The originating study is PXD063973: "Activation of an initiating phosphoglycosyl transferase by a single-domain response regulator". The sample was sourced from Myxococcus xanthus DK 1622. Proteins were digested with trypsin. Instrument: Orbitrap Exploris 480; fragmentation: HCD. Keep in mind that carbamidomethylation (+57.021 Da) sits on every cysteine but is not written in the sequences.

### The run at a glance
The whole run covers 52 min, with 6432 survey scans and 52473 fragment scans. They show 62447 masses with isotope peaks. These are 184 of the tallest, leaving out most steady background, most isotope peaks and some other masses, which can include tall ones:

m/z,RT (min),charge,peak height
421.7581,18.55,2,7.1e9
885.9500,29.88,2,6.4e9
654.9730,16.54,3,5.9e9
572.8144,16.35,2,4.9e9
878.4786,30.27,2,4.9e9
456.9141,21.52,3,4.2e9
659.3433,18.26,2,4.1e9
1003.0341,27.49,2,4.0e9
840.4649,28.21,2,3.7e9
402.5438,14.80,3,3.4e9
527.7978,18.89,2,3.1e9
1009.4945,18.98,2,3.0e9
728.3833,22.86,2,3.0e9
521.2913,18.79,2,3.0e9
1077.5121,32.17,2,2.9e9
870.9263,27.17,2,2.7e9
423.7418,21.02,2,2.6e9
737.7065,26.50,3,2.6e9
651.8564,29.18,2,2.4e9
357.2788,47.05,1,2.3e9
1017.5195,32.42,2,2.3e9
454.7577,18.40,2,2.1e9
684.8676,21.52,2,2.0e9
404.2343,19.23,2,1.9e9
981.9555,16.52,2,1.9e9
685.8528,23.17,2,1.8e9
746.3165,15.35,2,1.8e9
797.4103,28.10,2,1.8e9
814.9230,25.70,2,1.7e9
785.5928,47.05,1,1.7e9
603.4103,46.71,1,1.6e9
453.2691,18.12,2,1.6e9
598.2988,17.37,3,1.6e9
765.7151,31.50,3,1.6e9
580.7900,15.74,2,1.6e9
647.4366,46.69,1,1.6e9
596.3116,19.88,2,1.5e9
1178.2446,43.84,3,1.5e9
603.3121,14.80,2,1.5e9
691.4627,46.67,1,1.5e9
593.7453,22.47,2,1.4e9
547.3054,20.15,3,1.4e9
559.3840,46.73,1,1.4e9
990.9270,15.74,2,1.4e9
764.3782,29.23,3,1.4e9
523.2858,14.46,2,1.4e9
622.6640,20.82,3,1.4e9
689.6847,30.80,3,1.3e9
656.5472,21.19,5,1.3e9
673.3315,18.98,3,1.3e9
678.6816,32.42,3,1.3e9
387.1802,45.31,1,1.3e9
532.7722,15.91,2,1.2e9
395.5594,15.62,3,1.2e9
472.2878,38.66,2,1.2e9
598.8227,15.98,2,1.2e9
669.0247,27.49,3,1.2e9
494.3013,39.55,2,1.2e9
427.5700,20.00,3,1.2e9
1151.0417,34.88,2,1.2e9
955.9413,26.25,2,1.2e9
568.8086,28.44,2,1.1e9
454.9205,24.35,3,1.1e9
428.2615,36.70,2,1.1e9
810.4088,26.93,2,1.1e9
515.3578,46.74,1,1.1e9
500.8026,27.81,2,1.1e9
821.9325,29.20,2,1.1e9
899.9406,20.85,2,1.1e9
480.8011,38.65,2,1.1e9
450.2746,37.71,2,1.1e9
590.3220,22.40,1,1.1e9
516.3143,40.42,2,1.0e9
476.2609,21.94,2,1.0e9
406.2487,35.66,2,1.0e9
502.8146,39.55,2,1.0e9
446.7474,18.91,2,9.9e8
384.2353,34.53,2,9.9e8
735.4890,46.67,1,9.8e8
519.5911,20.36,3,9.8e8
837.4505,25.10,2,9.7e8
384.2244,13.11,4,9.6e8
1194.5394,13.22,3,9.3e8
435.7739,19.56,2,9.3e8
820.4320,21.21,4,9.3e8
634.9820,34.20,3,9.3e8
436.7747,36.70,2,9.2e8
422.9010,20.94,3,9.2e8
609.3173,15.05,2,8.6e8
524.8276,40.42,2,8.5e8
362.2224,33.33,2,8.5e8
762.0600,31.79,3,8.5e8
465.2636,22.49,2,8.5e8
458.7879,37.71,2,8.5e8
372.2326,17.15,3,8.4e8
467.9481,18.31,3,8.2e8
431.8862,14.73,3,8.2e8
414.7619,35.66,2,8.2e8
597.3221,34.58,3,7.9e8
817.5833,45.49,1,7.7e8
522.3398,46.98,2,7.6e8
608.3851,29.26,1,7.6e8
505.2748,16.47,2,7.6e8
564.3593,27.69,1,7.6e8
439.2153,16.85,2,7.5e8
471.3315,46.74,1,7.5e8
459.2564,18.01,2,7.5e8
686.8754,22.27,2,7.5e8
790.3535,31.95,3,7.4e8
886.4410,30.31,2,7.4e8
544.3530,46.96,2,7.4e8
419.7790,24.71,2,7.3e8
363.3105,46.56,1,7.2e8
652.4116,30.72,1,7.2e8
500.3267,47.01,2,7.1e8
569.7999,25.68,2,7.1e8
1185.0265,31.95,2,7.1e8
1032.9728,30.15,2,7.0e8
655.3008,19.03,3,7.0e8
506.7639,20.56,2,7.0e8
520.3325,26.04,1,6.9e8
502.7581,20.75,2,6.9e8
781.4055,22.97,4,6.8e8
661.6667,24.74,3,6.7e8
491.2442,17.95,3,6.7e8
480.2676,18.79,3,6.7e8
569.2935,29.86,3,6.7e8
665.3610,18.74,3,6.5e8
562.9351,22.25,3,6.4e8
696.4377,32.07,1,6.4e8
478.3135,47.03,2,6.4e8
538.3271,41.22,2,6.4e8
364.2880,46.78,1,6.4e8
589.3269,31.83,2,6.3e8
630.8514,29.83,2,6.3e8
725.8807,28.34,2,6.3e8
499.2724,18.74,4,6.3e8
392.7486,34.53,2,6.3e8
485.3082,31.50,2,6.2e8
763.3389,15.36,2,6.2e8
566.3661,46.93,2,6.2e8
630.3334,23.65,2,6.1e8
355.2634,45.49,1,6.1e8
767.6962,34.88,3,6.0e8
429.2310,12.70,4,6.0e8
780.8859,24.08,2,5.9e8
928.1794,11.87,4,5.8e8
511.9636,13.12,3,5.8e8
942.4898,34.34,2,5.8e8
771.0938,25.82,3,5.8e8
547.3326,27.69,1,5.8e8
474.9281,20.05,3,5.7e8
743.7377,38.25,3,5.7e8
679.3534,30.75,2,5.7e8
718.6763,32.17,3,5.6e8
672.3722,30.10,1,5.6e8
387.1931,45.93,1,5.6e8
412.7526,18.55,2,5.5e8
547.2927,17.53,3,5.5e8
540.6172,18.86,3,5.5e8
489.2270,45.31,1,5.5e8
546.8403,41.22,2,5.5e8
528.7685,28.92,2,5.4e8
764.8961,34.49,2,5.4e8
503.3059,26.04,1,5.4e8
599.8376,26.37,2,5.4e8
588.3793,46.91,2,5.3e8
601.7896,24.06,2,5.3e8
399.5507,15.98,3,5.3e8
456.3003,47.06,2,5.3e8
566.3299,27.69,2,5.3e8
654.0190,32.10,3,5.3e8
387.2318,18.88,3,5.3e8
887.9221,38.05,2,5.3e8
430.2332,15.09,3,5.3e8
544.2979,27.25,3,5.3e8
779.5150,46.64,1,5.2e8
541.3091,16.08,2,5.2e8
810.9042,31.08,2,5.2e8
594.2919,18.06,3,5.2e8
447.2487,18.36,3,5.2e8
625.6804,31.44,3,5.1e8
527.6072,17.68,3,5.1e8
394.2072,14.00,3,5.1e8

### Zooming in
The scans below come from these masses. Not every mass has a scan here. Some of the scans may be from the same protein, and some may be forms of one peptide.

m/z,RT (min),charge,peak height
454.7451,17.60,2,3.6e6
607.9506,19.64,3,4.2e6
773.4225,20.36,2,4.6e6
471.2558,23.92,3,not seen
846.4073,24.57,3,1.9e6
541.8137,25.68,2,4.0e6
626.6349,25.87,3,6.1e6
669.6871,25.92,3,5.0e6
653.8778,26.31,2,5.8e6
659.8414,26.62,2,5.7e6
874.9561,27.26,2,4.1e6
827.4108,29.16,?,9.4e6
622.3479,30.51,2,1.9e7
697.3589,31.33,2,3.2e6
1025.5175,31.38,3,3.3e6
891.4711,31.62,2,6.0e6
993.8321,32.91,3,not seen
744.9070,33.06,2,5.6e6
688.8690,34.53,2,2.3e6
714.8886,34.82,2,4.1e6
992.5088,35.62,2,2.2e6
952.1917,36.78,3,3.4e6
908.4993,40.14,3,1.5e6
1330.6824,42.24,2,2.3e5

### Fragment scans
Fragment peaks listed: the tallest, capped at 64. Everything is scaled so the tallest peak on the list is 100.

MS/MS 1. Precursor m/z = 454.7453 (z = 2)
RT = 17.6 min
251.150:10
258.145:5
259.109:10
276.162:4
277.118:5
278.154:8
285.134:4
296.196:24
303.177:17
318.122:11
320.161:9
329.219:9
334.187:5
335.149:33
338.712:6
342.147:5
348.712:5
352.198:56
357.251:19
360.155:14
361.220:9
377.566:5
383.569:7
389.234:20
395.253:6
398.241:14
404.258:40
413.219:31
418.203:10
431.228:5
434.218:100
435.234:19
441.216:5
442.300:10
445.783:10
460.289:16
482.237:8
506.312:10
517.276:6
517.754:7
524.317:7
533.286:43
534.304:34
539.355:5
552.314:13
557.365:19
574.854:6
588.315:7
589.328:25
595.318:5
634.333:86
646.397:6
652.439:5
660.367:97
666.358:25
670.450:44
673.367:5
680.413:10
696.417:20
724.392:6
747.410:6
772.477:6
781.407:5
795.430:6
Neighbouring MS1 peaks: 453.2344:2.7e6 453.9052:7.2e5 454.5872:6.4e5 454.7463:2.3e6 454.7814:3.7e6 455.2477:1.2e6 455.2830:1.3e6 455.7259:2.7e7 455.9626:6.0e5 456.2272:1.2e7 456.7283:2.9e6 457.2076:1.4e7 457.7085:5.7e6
Peptide candidates: {"TFAEVVSR": 0.90}
Source protein: Non-ribosomal peptide synthetase/polyketide synthase (MXAN_3779, Q1D5W2)
Peak identities: 320.161 = b3, 361.220 = y3, 460.289 = y4, 589.328 = y5, 660.367 = y6
Likely also present: EFTVVCR (2+, m/z 455.73): 277.118 = b2, 335.149 = y2, 434.218 = y3, 533.286 = y4, 634.333 = y5, 781.407 = y6

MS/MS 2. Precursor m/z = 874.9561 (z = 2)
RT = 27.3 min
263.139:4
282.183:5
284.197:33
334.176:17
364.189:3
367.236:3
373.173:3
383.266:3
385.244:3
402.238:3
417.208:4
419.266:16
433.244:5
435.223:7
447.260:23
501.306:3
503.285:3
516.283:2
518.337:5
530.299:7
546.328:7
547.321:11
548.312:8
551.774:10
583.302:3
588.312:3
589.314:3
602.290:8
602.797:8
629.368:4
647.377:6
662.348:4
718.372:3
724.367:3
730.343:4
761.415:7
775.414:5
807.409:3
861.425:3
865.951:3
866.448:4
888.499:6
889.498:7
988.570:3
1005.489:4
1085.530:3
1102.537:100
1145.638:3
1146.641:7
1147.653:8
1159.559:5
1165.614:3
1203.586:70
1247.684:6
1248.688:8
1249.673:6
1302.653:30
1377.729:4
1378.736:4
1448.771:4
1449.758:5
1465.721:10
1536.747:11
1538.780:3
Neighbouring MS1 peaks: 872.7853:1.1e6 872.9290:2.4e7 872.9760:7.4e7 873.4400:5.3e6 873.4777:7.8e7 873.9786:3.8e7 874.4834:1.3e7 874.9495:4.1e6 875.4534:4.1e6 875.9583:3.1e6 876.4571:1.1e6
Peptide candidates: {"LVAYVTPEDVDTASLR": 0.99}
Source protein: Non-ribosomal peptide synthetase/polyketide synthase (MXAN_3779, Q1D5W2)
Peak identities: 263.139 = internal YV, 284.197 = b3, 334.176 = internal VAY, 364.189 = internal YVT, 419.266 = a4, 433.244 = internal VAYV, 435.223 = internal AYVT, 447.260 = b4, 518.337 = a5, 546.328 = b5, 547.321 = y5, 551.774 = y10(2+), 602.290 = y11(2+), 602.797 = y11(2+) M+1, 629.368 = b6-H2O, 647.377 = b6, 662.348 = y6, 761.415 = y7, 865.951 = prec-H2O(2+), 866.448 = prec-NH3(2+), 1005.489 = y9, 1102.537 = y10, 1203.586 = y11, 1302.653 = y12, 1465.721 = y13, 1536.747 = y14

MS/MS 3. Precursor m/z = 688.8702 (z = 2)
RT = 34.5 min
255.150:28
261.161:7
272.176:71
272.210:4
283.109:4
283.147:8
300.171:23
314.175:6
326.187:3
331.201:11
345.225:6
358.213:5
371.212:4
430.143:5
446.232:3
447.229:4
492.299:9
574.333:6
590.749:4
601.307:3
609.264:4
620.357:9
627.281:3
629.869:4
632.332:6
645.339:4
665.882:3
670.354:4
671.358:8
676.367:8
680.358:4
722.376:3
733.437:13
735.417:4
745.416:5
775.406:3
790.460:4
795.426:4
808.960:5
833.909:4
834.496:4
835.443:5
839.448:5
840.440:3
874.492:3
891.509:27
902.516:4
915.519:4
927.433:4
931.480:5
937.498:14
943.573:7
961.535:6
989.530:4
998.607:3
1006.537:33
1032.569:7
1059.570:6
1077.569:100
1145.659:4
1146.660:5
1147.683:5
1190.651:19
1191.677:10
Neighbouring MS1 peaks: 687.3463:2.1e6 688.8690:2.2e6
Peptide candidates: {"WLADGTLQFLGR": 0.99}
Source protein: Non-ribosomal peptide synthetase/polyketide synthase (MXAN_3779, Q1D5W2)
Peak identities: 261.161 = internal FL, 272.176 = a2, 300.171 = b2, 345.225 = y3, 371.212 = b3, 492.299 = y4, 620.357 = y5, 680.358 = prec-NH3(2+), 733.437 = y6, 834.496 = y7, 874.492 = y8-NH3, 891.509 = y8, 1006.537 = y9, 1059.570 = y10-H2O, 1077.569 = y10, 1190.651 = y11

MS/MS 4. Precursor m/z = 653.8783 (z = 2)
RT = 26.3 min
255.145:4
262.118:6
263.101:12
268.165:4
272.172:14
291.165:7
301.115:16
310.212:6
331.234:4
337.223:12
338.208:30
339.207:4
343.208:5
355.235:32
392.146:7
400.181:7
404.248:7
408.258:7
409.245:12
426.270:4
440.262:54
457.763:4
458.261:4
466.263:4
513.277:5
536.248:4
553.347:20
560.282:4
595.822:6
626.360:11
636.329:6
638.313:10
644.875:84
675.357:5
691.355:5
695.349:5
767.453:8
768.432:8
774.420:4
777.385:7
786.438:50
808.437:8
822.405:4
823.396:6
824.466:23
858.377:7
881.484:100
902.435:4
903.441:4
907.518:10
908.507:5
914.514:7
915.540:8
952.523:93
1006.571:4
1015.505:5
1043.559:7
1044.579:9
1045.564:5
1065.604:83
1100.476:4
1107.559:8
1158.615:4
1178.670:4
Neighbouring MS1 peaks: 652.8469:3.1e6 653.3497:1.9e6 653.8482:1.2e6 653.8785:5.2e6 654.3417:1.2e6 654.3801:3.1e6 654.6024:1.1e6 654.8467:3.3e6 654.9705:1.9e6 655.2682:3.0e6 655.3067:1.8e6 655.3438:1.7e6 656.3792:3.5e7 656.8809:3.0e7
Peptide candidates: {"QLLAGGDVLPAPR": 0.99}
Source protein: Non-ribosomal peptide synthetase/polyketide synthase (MXAN_3779, Q1D5W2)
Peak identities: 255.145 = y2-NH3, 272.172 = y2, 301.115 = internal AGGD, 310.212 = internal VLP, 337.223 = b3-H2O, 338.208 = b3-NH3, 343.208 = y3, 355.235 = b3, 408.258 = b4-H2O, 409.245 = b4-NH3, 426.270 = b4, 440.262 = y4, 466.263 = b5-NH3, 553.347 = y5, 638.313 = b7-NH3, 644.875 = prec-H2O(2+), 824.466 = y8, 881.484 = y9, 952.523 = y10, 1065.604 = y11

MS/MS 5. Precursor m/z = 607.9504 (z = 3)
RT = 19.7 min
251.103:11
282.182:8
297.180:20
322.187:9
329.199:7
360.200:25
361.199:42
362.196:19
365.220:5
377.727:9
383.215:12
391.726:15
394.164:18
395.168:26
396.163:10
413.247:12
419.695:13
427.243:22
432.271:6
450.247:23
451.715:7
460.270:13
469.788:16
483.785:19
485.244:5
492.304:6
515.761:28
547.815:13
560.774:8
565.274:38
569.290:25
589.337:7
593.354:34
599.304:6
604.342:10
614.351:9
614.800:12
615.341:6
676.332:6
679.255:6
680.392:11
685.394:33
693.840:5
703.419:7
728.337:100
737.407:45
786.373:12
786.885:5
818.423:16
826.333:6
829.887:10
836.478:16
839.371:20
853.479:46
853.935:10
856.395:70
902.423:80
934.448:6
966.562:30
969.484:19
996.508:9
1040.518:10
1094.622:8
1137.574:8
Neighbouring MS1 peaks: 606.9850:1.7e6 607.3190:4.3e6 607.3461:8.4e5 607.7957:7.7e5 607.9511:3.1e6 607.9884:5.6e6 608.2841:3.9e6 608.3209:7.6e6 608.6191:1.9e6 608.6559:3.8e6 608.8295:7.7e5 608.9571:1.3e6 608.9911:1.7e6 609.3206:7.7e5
Peptide candidates: {"YSGQQDFCVGSPIAHR": 0.99}
Source protein: Non-ribosomal peptide synthetase/polyketide synthase (MXAN_3779, Q1D5W2)
Peak identities: 251.103 = b2, 297.180 = y5(2+), 360.200 = y7-H2O(2+), 383.215 = y3, 593.354 = y5, 680.392 = y6, 693.840 = y12(2+), 737.407 = y7, 786.373 = y14(2+), 826.333 = b7, 829.887 = y15(2+), 836.478 = y8, 996.508 = y9
Likely also present: KKEEVAPALQYDQFR (3+, m/z 607.99): 322.187 = y2, 450.247 = y3, 565.274 = y4, 614.351 = b5, 685.394 = b6, 728.337 = y5, 853.479 = b8, 856.395 = y6, 966.562 = b9, 969.484 = y7, 1040.518 = y8, 1094.622 = b10, 1137.574 = y9

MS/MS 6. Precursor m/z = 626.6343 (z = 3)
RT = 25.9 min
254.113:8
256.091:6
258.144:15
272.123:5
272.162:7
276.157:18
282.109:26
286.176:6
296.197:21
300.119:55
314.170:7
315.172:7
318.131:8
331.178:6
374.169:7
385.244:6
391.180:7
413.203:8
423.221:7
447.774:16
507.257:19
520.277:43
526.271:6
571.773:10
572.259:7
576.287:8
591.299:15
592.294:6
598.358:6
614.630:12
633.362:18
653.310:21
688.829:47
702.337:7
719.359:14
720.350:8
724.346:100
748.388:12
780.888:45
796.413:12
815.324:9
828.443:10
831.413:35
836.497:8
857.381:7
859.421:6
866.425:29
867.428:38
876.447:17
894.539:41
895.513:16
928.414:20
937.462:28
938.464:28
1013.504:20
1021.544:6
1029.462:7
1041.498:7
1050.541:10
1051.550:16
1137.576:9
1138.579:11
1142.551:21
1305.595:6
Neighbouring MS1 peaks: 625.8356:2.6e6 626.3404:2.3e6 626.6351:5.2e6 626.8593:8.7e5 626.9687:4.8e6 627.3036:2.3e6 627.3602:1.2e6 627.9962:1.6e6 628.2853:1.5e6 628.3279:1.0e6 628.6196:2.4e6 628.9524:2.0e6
Peptide candidates: {"DTTLAAYEHQDLPFEK": 0.99}
Source protein: Non-ribosomal peptide synthetase/polyketide synthase (MXAN_3779, Q1D5W2)
Peak identities: 258.144 = y2-H2O, 276.157 = y2, 286.176 = internal TLA, 300.119 = b3-H2O, 318.131 = b3, 374.169 = internal PFE, 413.203 = b4-H2O, 423.221 = y3, 507.257 = y8(2+), 520.277 = y4, 571.773 = y9(2+), 633.362 = y5, 653.310 = y10(2+), 688.829 = y11(2+), 724.346 = y12(2+), 748.388 = y6, 780.888 = y13(2+), 831.413 = y14(2+), 859.421 = y7-NH3, 876.447 = y7, 1013.504 = y8, 1142.551 = y9
Likely also present: LSLAFQTVDEK (2+, m/z 625.84): 385.244 = b4, 391.180 = y3, 591.299 = y5, 719.359 = y6, 866.425 = y7, 937.462 = y8, 1050.541 = y9, 1137.576 = y10

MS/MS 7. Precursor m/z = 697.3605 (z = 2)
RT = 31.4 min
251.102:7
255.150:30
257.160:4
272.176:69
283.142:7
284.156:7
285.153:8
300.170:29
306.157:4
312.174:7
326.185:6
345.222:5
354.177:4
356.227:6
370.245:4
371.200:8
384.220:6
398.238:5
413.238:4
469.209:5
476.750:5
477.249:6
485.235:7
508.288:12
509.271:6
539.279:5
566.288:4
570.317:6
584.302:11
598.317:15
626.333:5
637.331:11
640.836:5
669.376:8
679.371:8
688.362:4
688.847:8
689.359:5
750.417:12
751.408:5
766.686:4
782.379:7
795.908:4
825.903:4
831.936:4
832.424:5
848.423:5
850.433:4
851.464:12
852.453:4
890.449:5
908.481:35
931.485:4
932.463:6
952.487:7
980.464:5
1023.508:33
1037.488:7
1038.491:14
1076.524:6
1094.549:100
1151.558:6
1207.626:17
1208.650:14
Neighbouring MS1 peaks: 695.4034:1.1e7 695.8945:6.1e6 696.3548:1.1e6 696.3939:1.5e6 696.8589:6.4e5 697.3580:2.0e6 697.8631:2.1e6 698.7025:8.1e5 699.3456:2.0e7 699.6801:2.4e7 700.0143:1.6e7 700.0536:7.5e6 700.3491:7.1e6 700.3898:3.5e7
Peptide candidates: {"WLADGTLEYLGR": 0.99}
Source protein: Non-ribosomal peptide synthetase/polyketide synthase (MXAN_3779, Q1D5W2)
Peak identities: 272.176 = a2, 300.170 = b2, 345.222 = y3, 508.288 = y4, 637.331 = y5, 688.362 = prec-H2O(2+), 688.847 = prec-NH3(2+), 750.417 = y6, 851.464 = y7, 908.481 = y8, 1023.508 = y9, 1076.524 = y10-H2O, 1094.549 = y10, 1207.626 = y11

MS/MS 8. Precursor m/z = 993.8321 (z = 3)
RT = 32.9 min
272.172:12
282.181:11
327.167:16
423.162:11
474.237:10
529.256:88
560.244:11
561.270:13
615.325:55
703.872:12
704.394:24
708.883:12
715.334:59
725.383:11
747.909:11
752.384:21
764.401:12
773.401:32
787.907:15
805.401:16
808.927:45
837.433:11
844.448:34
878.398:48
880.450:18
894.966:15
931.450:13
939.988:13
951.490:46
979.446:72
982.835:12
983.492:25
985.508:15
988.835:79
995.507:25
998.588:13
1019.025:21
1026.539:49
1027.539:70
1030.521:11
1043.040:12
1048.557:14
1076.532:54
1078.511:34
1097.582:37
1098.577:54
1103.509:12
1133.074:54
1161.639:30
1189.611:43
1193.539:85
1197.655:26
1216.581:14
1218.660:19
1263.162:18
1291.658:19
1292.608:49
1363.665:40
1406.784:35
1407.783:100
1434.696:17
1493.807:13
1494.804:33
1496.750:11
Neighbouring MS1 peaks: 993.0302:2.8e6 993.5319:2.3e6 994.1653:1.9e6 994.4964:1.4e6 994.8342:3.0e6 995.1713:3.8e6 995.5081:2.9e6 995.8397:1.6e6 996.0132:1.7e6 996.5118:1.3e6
Peptide candidates: {"LPAPVGVHNLYGPTEAAVDVTYWPCPR": 0.99}
Source protein: Non-ribosomal peptide synthetase/polyketide synthase (MXAN_3779, Q1D5W2)
Peak identities: 272.172 = y2, 282.181 = b3, 529.256 = y4, 708.883 = b14(2+), 715.334 = y5, 764.401 = b15-H2O(2+), 773.401 = b15(2+), 808.927 = b16(2+), 844.448 = b17(2+), 878.398 = y6, 951.490 = b19(2+), 979.446 = y7, 998.588 = b10, 1043.040 = b21-NH3(2+), 1078.511 = y8, 1133.074 = b22(2+), 1161.639 = b11, 1193.539 = y9, 1218.660 = b12, 1292.608 = y10, 1434.696 = y12
Likely also present: SVSAFSPIVAPSQVPWGQK (2+, m/z 993.03): 615.325 = y5, 1026.539 = y9, 1406.784 = y13, 1493.807 = y14

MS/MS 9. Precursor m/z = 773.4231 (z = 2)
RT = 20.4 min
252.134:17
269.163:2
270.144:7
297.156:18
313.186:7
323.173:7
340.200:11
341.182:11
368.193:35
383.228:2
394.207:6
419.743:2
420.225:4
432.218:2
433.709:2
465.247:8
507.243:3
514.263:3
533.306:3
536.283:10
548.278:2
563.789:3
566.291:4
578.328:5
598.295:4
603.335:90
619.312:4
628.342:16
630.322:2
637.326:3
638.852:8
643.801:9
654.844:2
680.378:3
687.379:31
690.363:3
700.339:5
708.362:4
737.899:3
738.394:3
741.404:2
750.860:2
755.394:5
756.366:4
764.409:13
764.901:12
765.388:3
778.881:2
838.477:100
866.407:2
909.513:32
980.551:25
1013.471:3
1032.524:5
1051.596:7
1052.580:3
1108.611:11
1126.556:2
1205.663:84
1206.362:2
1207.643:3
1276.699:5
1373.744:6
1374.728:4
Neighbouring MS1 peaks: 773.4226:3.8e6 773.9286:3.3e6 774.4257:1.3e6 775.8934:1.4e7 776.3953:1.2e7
Peptide candidates: {"ATPAPGAAAPLPVQER": 0.99}
Source protein: Non-ribosomal peptide synthetase/polyketide synthase (MXAN_3779, Q1D5W2)
Peak identities: 252.134 = b3-H2O, 270.144 = b3, 297.156 = internal APGA, 313.186 = a4, 323.173 = b4-H2O, 341.182 = b4, 368.193 = internal PGAAA, 394.207 = internal PAPGA, 420.225 = b5-H2O, 432.218 = y3, 465.247 = internal PAPGAA, 514.263 = y4-NH3, 548.278 = b7-H2O, 566.291 = b7, 603.335 = y12(2+), 619.312 = b8-H2O, 628.342 = y5, 637.326 = b8, 638.852 = y13(2+), 687.379 = y14(2+), 690.363 = b9-H2O, 708.362 = b9, 737.899 = y15(2+), 764.409 = prec-H2O(2+), 764.901 = prec-NH3(2+), 838.477 = y7, 909.513 = y8, 980.551 = y9, 1051.596 = y10, 1108.611 = y11, 1205.663 = y12, 1276.699 = y13, 1373.744 = y14

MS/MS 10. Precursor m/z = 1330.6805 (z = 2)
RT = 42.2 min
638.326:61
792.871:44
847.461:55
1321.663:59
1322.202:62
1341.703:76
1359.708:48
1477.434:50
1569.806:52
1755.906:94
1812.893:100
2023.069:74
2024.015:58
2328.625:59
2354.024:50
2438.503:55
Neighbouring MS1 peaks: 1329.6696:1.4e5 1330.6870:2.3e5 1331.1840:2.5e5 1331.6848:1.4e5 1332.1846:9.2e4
Peptide candidates: {"QQVNPAPAVWDLPVEDLSAMVGPAR": 0.60}
Source protein: Non-ribosomal peptide synthetase/polyketide synthase (MXAN_3779, Q1D5W2), if the peptide is right
Peak identities: 638.326 = b6, 1322.202 = prec-NH3(2+), 1341.703 = y13, 1569.806 = y15, 1755.906 = y16, 2023.069 = y19

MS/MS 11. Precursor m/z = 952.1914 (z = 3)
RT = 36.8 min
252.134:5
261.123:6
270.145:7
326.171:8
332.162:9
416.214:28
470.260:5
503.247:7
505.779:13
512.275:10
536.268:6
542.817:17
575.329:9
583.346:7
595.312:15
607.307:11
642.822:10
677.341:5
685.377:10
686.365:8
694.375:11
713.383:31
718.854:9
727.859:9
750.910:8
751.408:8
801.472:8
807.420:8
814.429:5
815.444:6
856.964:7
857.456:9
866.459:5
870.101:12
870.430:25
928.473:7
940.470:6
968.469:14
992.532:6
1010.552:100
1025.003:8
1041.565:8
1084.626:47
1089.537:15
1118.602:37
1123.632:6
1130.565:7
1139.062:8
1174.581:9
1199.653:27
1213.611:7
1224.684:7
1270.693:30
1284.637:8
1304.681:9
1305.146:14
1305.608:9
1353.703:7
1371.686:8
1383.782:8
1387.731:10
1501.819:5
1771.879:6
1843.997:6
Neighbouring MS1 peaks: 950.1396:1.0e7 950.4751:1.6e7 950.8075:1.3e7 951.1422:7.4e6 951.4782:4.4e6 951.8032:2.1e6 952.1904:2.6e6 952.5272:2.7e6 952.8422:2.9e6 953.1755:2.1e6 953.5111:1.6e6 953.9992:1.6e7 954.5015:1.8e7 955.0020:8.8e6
Peptide candidates: unassigned

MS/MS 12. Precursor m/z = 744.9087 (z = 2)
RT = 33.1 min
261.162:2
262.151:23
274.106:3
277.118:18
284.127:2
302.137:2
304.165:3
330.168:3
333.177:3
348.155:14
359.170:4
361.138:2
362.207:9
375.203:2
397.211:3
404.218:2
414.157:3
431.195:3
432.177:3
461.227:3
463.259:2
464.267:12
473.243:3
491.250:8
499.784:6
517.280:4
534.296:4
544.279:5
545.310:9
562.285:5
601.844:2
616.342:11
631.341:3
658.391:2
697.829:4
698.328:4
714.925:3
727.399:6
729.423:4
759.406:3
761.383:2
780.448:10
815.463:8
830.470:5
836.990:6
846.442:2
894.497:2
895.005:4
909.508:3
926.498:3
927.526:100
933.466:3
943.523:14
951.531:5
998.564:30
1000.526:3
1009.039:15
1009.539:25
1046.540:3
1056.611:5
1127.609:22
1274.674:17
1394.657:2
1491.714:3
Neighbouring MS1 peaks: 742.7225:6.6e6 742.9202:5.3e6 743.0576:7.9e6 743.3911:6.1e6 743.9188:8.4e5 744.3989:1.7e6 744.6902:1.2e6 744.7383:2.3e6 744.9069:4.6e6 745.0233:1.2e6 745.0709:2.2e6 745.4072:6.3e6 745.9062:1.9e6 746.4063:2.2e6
Peptide candidates: {"TLFEAPTLAGLAER": 0.99}
Source protein: Non-ribosomal peptide synthetase/polyketide synthase (MXAN_3779, Q1D5W2)
Peak identities: 277.118 = internal FE, 304.165 = y2, 348.155 = internal FEA, 362.207 = b3, 375.203 = y3, 463.259 = a4, 464.267 = y9(2+), 473.243 = b4-H2O, 491.250 = b4, 499.784 = y10(2+), 534.296 = a5, 544.279 = b5-H2O, 545.310 = y5, 562.285 = b5, 616.342 = y6, 729.423 = y7, 830.470 = y8, 909.508 = y9-H2O, 926.498 = b9-H2O, 927.526 = y9, 998.564 = y10, 1127.609 = y11, 1274.674 = y12

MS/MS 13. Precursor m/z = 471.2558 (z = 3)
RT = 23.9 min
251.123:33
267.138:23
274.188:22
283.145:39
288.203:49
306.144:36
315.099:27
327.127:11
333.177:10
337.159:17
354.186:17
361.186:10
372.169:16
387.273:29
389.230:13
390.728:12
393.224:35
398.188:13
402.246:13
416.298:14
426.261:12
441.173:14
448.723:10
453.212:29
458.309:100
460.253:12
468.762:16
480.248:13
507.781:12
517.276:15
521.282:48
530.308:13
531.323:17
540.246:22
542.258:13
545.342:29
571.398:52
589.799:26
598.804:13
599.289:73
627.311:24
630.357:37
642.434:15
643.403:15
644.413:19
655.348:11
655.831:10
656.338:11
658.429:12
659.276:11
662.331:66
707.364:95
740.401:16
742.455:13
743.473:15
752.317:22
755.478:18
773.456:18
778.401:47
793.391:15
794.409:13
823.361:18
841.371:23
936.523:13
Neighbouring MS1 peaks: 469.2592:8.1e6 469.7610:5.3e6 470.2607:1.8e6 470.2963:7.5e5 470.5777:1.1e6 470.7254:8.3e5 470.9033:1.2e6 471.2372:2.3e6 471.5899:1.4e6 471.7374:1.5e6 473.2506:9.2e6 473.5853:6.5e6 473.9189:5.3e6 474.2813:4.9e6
Peptide candidates: {"SHSEVETAIALVR": 0.99}
Source protein: Non-ribosomal peptide synthetase/polyketide synthase (MXAN_3779, Q1D5W2)
Peak identities: 274.188 = y2, 387.273 = y3, 441.173 = b4, 453.212 = internal HSEV, 458.309 = y4, 540.246 = b5, 571.398 = y5, 642.434 = y6, 743.473 = y7, 752.317 = b7-H2O, 823.361 = b8-H2O, 841.371 = b8

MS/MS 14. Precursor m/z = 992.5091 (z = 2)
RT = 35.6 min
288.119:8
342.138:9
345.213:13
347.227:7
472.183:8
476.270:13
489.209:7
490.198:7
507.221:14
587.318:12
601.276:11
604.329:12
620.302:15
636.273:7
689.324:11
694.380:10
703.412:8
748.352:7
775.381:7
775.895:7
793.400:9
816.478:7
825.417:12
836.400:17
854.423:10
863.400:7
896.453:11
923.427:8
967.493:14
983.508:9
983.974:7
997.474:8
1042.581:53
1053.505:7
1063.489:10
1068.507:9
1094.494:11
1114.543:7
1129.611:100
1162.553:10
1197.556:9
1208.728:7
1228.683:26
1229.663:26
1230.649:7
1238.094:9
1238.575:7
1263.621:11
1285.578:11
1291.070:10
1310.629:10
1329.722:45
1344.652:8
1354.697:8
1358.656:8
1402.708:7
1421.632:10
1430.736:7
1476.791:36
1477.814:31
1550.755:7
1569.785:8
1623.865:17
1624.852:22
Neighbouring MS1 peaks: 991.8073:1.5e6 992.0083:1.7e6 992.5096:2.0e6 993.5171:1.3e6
Peptide candidates: {"GSSQFFTVSPELVQSLEK isolated at M+1": 0.99}
Source protein: Non-ribosomal peptide synthetase/polyketide synthase (MXAN_3779, Q1D5W2)
Peak identities: 342.138 = b4-H2O, 476.270 = y4, 489.209 = b5-H2O, 490.198 = b5-NH3, 507.221 = b5, 604.329 = y5, 636.273 = b6-H2O, 703.412 = y6, 816.478 = y7, 836.400 = b8-H2O, 923.427 = b9-H2O, 983.508 = prec-NH3(2+), 1042.581 = y9, 1129.611 = y10, 1228.683 = y11, 1329.722 = y12, 1476.791 = y13, 1623.865 = y14

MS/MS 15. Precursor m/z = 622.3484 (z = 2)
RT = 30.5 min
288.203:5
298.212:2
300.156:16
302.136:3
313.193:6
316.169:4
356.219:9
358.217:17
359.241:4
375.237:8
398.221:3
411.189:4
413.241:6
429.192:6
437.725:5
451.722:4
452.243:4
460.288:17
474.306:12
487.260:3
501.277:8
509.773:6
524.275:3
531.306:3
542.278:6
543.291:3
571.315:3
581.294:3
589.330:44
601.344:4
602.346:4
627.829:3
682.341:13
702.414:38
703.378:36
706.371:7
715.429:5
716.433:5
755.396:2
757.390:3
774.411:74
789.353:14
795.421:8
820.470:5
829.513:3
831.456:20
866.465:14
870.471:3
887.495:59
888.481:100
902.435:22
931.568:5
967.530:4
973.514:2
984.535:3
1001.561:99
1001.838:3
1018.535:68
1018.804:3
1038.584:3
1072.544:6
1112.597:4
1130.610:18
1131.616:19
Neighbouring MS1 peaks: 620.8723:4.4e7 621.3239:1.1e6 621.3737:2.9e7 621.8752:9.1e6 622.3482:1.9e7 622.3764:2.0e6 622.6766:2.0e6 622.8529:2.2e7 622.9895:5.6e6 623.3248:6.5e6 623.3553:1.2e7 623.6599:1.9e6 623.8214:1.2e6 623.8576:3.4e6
Peptide candidates: {"IELGEIETALR": 0.98}
Source protein: Non-ribosomal peptide synthetase/polyketide synthase (MXAN_3779, Q1D5W2)
Peak identities: 288.203 = y2, 300.156 = internal ELG, 302.136 = internal ETA, 356.219 = b3, 359.241 = y3, 413.241 = b4, 460.288 = y4, 524.275 = b5-H2O, 542.278 = b5, 571.315 = y5-H2O, 589.330 = y5, 702.414 = y6, 831.456 = y7, 870.471 = y8-H2O, 888.481 = y8, 984.535 = y9-NH3, 1001.561 = y9, 1112.597 = y10-H2O, 1130.610 = y10, 1131.616 = y10 M+1
Likely also present: FTGRPDDLVALTEAYAK (3+, m/z 622.99): 581.294 = y5, 682.341 = y6, 789.353 = b7, 795.421 = y7, 866.465 = y8, 902.435 = b8, 1072.544 = b10

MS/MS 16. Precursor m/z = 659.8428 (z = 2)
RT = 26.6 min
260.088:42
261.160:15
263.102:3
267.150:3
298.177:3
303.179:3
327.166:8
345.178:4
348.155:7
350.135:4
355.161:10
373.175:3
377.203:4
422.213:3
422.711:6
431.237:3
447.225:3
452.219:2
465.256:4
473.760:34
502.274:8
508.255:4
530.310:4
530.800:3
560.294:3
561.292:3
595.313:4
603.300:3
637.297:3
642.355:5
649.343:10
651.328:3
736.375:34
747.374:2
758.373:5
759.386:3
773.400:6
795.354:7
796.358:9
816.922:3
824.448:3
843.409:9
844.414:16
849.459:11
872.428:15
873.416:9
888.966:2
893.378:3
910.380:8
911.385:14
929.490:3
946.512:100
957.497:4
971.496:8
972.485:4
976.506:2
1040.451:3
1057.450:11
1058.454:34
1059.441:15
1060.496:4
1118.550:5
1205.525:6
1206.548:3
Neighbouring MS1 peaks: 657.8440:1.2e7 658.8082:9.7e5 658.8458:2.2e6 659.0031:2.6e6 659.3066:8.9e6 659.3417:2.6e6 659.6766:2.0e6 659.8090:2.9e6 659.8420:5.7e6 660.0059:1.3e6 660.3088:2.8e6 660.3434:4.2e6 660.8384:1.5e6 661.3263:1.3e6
Peptide candidates: {"DGSLPLSFAQQR": 0.99}
Source protein: Non-ribosomal peptide synthetase/polyketide synthase (MXAN_3779, Q1D5W2)
Peak identities: 260.088 = b3, 298.177 = internal SLP, 303.179 = y2, 345.178 = a4, 355.161 = b4-H2O, 373.175 = b4, 431.237 = y3, 452.219 = b5-H2O, 473.760 = y8(2+), 502.274 = y4, 649.343 = y5, 651.328 = prec-NH3(2+), 736.375 = y6, 849.459 = y7, 929.490 = y8-NH3, 946.512 = y8
Likely also present: LFFDGTEMTEK (2+, m/z 659.31): 261.160 = b2, 377.203 = y3, 795.354 = y7, 910.380 = y8, 1057.450 = y9

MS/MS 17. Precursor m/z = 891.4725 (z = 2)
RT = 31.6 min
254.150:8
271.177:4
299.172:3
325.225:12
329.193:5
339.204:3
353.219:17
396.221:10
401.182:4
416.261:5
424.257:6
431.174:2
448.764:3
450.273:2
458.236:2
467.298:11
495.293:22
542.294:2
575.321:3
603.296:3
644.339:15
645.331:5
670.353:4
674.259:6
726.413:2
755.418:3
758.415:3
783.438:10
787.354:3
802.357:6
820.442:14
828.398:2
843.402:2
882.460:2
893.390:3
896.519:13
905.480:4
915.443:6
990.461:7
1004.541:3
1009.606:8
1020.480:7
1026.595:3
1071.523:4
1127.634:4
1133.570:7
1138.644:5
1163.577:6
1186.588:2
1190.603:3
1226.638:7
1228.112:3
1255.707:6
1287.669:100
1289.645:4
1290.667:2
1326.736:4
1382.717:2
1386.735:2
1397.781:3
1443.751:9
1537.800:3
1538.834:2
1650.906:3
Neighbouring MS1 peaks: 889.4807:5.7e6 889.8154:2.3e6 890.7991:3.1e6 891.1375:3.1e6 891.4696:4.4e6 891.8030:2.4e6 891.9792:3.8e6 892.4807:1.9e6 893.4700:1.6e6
Peptide candidates: {"AAPVGVPGEVFIGGDGLAR": 0.90}
Source protein: Non-ribosomal peptide synthetase/polyketide synthase (MXAN_3779, Q1D5W2)
Peak identities: 254.150 = internal PVG, 339.204 = b4, 353.219 = internal PVGV, 396.221 = b5, 416.261 = y4, 450.273 = internal PVGVP, 467.298 = a6, 495.293 = b6, 644.339 = y13(2+), 645.331 = y7, 758.415 = y8, 820.442 = y17(2+), 905.480 = y9, 1004.541 = y10, 1190.603 = y12, 1287.669 = y13, 1386.735 = y14, 1443.751 = y15

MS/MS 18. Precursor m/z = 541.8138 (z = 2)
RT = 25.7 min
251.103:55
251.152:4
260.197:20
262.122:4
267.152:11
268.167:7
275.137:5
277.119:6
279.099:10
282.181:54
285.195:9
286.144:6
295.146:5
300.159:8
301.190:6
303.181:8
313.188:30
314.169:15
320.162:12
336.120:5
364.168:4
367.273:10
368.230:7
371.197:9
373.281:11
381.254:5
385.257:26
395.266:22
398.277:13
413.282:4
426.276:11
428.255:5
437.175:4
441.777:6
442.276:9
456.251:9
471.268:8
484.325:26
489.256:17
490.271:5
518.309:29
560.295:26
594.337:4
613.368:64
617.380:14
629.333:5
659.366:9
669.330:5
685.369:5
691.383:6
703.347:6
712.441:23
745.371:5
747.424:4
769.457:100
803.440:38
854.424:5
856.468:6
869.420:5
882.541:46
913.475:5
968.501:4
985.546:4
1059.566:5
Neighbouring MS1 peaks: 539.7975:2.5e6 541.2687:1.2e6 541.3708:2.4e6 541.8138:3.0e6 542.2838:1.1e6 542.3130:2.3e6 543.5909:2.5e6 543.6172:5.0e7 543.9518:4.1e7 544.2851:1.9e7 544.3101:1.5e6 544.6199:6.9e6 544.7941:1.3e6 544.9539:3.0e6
Peptide candidates: {"AELGVEVPLR": 0.99}
Source protein: Non-ribosomal peptide synthetase/polyketide synthase (MXAN_3779, Q1D5W2)
Peak identities: 314.169 = b3, 368.230 = y3-NH3, 371.197 = b4, 385.257 = y3, 441.777 = y8(2+), 484.325 = y4, 613.368 = y5, 712.441 = y6, 769.457 = y7, 882.541 = y8
Likely also present: DYGEVPFVR (2+, m/z 541.27): 279.099 = b2, 336.120 = b3, 518.309 = y4, 617.380 = y5, 803.440 = y7

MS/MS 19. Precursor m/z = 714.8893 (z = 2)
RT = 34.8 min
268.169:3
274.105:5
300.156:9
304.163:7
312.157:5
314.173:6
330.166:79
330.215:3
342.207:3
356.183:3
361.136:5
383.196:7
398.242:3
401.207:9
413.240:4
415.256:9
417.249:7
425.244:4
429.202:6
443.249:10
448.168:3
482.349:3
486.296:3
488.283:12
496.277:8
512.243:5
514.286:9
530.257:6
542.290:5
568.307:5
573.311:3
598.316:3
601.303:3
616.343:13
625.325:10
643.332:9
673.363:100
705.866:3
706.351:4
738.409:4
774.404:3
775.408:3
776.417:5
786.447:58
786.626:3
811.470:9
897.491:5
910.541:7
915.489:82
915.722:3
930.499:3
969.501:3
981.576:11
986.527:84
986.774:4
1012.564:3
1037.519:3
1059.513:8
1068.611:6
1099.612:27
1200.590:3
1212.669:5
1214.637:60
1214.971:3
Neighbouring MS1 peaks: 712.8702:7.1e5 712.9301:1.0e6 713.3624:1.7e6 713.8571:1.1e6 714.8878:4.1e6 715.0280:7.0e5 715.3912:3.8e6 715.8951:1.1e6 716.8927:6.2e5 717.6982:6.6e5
Peptide candidates: {"TLDLAELGQALER": 0.99}
Source protein: Non-ribosomal peptide synthetase/polyketide synthase (MXAN_3779, Q1D5W2)
Peak identities: 300.156 = internal DLA, 304.163 = y2, 312.157 = b3-H2O, 314.173 = internal LAE, 330.166 = b3, 413.240 = internal LDLA, 415.256 = a4, 417.249 = y3, 425.244 = b4-H2O, 443.249 = b4, 486.296 = a5, 488.283 = y4, 496.277 = b5-H2O, 514.286 = b5, 616.343 = y5, 625.325 = b6-H2O, 643.332 = b6, 673.363 = y6, 738.409 = b7-H2O, 786.447 = y7, 915.489 = y8, 969.501 = y9-NH3, 986.527 = y9, 1099.612 = y10, 1214.637 = y11

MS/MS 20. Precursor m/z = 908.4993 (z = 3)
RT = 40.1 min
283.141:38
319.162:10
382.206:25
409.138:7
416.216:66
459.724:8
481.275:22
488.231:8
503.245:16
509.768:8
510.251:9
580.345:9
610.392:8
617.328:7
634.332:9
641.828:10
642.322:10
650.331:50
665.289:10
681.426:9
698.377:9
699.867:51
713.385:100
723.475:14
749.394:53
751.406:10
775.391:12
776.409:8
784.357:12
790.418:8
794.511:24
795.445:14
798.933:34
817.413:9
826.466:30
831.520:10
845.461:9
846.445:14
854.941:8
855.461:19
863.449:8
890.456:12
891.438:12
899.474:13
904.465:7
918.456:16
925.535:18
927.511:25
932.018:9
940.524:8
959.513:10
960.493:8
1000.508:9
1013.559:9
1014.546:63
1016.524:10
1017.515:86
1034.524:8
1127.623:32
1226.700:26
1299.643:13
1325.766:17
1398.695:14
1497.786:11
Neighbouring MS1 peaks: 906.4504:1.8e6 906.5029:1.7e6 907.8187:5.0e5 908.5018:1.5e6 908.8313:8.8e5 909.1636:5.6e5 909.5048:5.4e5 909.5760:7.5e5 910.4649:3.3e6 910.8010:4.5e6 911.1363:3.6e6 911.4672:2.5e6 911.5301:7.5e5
Peptide candidates: {"QRLPEYMVPNAVVVLSTLPLSPN(deam)GK": 0.95}
Source protein: Non-ribosomal peptide synthetase/polyketide synthase (MXAN_3779, Q1D5W2)
Peak identities: 283.141 = internal PNA, 319.162 = y3, 382.206 = internal VPNA, 416.216 = y4, 459.724 = b7(2+), 481.275 = internal PNAVV, 503.245 = y5, 580.345 = internal PNAVVV, 641.828 = b11-NH3(2+), 650.331 = b11(2+), 699.867 = b12(2+), 713.385 = y7, 749.394 = b13(2+), 790.418 = b14-NH3(2+), 798.933 = b14(2+), 826.466 = y8, 845.461 = y17-NH3(2+), 855.461 = b15(2+), 890.456 = a7, 918.456 = b7, 927.511 = y9, 940.524 = b17-H2O(2+), 1000.508 = b8-NH3, 1014.546 = y10, 1017.515 = b8, 1127.623 = y11, 1226.700 = y12, 1299.643 = b11, 1325.766 = y13, 1398.695 = b12, 1497.786 = b13

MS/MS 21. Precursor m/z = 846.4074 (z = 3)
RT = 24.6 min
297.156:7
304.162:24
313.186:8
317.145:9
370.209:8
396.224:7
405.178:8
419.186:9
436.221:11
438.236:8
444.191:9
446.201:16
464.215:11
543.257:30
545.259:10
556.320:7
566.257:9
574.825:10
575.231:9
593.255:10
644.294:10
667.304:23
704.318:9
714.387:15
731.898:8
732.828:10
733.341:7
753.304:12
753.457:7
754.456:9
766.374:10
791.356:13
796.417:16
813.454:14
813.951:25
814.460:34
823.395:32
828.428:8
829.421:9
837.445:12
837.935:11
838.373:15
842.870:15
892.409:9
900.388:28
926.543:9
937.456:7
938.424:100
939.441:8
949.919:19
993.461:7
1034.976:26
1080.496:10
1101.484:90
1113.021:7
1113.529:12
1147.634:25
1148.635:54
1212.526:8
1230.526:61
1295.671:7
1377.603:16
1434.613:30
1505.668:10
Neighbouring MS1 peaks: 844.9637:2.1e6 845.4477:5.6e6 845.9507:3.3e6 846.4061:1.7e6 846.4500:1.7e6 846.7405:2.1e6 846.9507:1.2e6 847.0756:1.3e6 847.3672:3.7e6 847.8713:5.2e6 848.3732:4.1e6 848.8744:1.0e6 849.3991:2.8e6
Peptide candidates: {"LAQGVGLVN(deam)GYGPTESTTFTACHR": 0.99}
Source protein: Non-ribosomal peptide synthetase/polyketide synthase (MXAN_3779, Q1D5W2)
Peak identities: 313.186 = b3, 370.209 = b4, 644.294 = y5, 704.318 = y12(2+), 732.828 = y13(2+), 791.356 = y6, 842.870 = y15(2+), 892.409 = y7, 900.388 = y16(2+), 949.919 = y17(2+), 993.461 = y8, 1034.976 = y19(2+), 1080.496 = y9, 1113.021 = y21(2+), 1113.529 = y21(2+) M+1

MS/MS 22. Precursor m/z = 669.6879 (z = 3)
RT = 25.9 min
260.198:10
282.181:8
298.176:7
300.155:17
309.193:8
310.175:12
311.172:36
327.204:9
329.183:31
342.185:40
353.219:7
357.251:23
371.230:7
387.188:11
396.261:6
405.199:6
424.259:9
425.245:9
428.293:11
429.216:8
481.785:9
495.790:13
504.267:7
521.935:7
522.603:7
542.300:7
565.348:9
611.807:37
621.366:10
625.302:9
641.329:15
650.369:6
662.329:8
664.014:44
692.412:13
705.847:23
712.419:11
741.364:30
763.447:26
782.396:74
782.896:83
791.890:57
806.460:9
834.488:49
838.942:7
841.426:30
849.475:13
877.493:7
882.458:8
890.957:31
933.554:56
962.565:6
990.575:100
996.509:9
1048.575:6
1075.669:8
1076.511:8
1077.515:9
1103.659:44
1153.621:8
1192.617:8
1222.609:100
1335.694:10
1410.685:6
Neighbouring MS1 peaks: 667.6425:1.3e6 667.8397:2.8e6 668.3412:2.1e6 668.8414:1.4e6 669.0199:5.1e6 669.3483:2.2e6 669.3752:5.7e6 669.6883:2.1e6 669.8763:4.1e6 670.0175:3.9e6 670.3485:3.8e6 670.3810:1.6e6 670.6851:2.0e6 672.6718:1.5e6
Peptide candidates: {"IQSLPMLPEDEQHQVLK isolated at M+2": 0.90}
Source protein: Non-ribosomal peptide synthetase/polyketide synthase (MXAN_3779, Q1D5W2)
Peak identities: 260.198 = y2, 298.176 = internal SLP, 311.172 = b3-H2O, 329.183 = b3, 342.185 = internal LPM, 424.259 = b4-H2O, 425.245 = b4-NH3, 429.216 = internal SLPM, 611.807 = y10(2+), 782.396 = y13(2+), 782.896 = y13(2+) M+1, 838.942 = y14(2+), 882.458 = y15(2+), 996.509 = y8, 1222.609 = y10, 1335.694 = y11

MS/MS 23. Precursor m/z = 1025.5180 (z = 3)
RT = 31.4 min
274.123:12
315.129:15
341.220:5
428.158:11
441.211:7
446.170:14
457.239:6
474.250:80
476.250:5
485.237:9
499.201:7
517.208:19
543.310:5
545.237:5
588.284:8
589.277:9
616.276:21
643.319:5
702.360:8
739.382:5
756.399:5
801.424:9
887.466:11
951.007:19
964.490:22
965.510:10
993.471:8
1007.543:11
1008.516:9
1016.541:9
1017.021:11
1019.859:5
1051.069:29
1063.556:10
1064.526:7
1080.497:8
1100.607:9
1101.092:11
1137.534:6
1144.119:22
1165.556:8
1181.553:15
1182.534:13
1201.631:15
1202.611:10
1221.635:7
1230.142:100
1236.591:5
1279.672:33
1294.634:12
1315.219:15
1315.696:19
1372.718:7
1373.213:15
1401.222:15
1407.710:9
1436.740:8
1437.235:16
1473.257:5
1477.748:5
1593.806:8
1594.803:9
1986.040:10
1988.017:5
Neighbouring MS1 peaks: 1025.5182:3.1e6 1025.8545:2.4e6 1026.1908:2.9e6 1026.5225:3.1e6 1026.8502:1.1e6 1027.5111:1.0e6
Peptide candidates: {"MAAGDAVGDSVSIGRPIANTQVYVLDPAMR": 0.99}
Source protein: Non-ribosomal peptide synthetase/polyketide synthase (MXAN_3779, Q1D5W2)
Peak identities: 274.123 = b3, 315.129 = internal AAGD, 428.158 = b5-H2O, 446.170 = b5, 474.250 = y4, 499.201 = b6-H2O, 517.208 = b6, 588.284 = a7, 589.277 = y5, 616.276 = b7, 702.360 = y6, 739.382 = y13(2+), 801.424 = y7, 951.007 = y17(2+), 964.490 = y8, 1007.543 = y18(2+), 1051.069 = y19(2+), 1063.556 = y9, 1100.607 = y20(2+), 1144.119 = y21(2+), 1201.631 = y22(2+), 1221.635 = y23-NH3(2+), 1230.142 = y23(2+), 1279.672 = y24(2+), 1372.718 = y26(2+), 1373.213 = y26(2+) M+1, 1401.222 = y27(2+), 1436.740 = y28(2+), 1437.235 = y28(2+) M+1, 1477.748 = y13

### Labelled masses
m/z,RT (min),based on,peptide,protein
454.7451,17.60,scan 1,TFAEVVSR,Non-ribosomal peptide synthetase/polyketide synthase (Q1D5W2)
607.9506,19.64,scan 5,YSGQQDFCVGSPIAHR,Non-ribosomal peptide synthetase/polyketide synthase (Q1D5W2)
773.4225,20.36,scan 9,ATPAPGAAAPLPVQER,Non-ribosomal peptide synthetase/polyketide synthase (Q1D5W2)
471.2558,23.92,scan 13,SHSEVETAIALVR,Non-ribosomal peptide synthetase/polyketide synthase (Q1D5W2)
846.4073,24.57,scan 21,LAQGVGLVN(deam)GYGPTESTTFTACHR,Non-ribosomal peptide synthetase/polyketide synthase (Q1D5W2)
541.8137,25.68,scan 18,AELGVEVPLR,Non-ribosomal peptide synthetase/polyketide synthase (Q1D5W2)
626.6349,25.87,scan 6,DTTLAAYEHQDLPFEK,Non-ribosomal peptide synthetase/polyketide synthase (Q1D5W2)
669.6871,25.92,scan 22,IQSLPMLPEDEQHQVLK isolated at M+2,Non-ribosomal peptide synthetase/polyketide synthase (Q1D5W2)
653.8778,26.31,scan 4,QLLAGGDVLPAPR,Non-ribosomal peptide synthetase/polyketide synthase (Q1D5W2)
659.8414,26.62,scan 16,DGSLPLSFAQQR,Non-ribosomal peptide synthetase/polyketide synthase (Q1D5W2)
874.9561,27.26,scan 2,LVAYVTPEDVDTASLR,Non-ribosomal peptide synthetase/polyketide synthase (Q1D5W2)
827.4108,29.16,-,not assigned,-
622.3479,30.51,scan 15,IELGEIETALR,Non-ribosomal peptide synthetase/polyketide synthase (Q1D5W2)
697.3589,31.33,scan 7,WLADGTLEYLGR,Non-ribosomal peptide synthetase/polyketide synthase (Q1D5W2)
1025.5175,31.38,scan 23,MAAGDAVGDSVSIGRPIANTQVYVLDPAMR,Non-ribosomal peptide synthetase/polyketide synthase (Q1D5W2)
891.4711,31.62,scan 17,AAPVGVPGEVFIGGDGLAR,Non-ribosomal peptide synthetase/polyketide synthase (Q1D5W2)
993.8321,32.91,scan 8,LPAPVGVHNLYGPTEAAVDVTYWPCPR,Non-ribosomal peptide synthetase/polyketide synthase (Q1D5W2)
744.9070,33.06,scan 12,TLFEAPTLAGLAER,Non-ribosomal peptide synthetase/polyketide synthase (Q1D5W2)
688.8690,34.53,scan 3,WLADGTLQFLGR,Non-ribosomal peptide synthetase/polyketide synthase (Q1D5W2)
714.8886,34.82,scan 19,TLDLAELGQALER,Non-ribosomal peptide synthetase/polyketide synthase (Q1D5W2)
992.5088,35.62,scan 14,GSSQFFTVSPELVQSLEK isolated at M+1,Non-ribosomal peptide synthetase/polyketide synthase (Q1D5W2)
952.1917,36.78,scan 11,not assigned,-
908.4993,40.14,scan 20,QRLPEYMVPNAVVVLSTLPLSPN(deam)GK,Non-ribosomal peptide synthetase/polyketide synthase (Q1D5W2)
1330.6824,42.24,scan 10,QQVNPAPAVWDLPVEDLSAMVGPAR (uncertain),"Non-ribosomal peptide synthetase/polyketide synthase (Q1D5W2), if the peptide is right"

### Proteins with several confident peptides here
- Scans 1, 2, 3, 4, 5, 6, 7, 8, 9, 12, 13, 14, 15, 16, 17, 18, 19, 20, 21, 22 and 23: 21 peptides of Non-ribosomal peptide synthetase/polyketide synthase (MXAN_3779, Q1D5W2). These scans cover residues 3910-3922, 3951-3963, 3968-4040, 4074-4085, 4097-4120, 4129-4144, 4149-4173, 4240-4263, 4330-4337, 4508-4525, 4549-4564, 4718-4734, 5029-5055, 5135-5146, 5246-5261, 5353-5364 and 5669-5684 of its 14274 residues. Scan 10 may belong here too.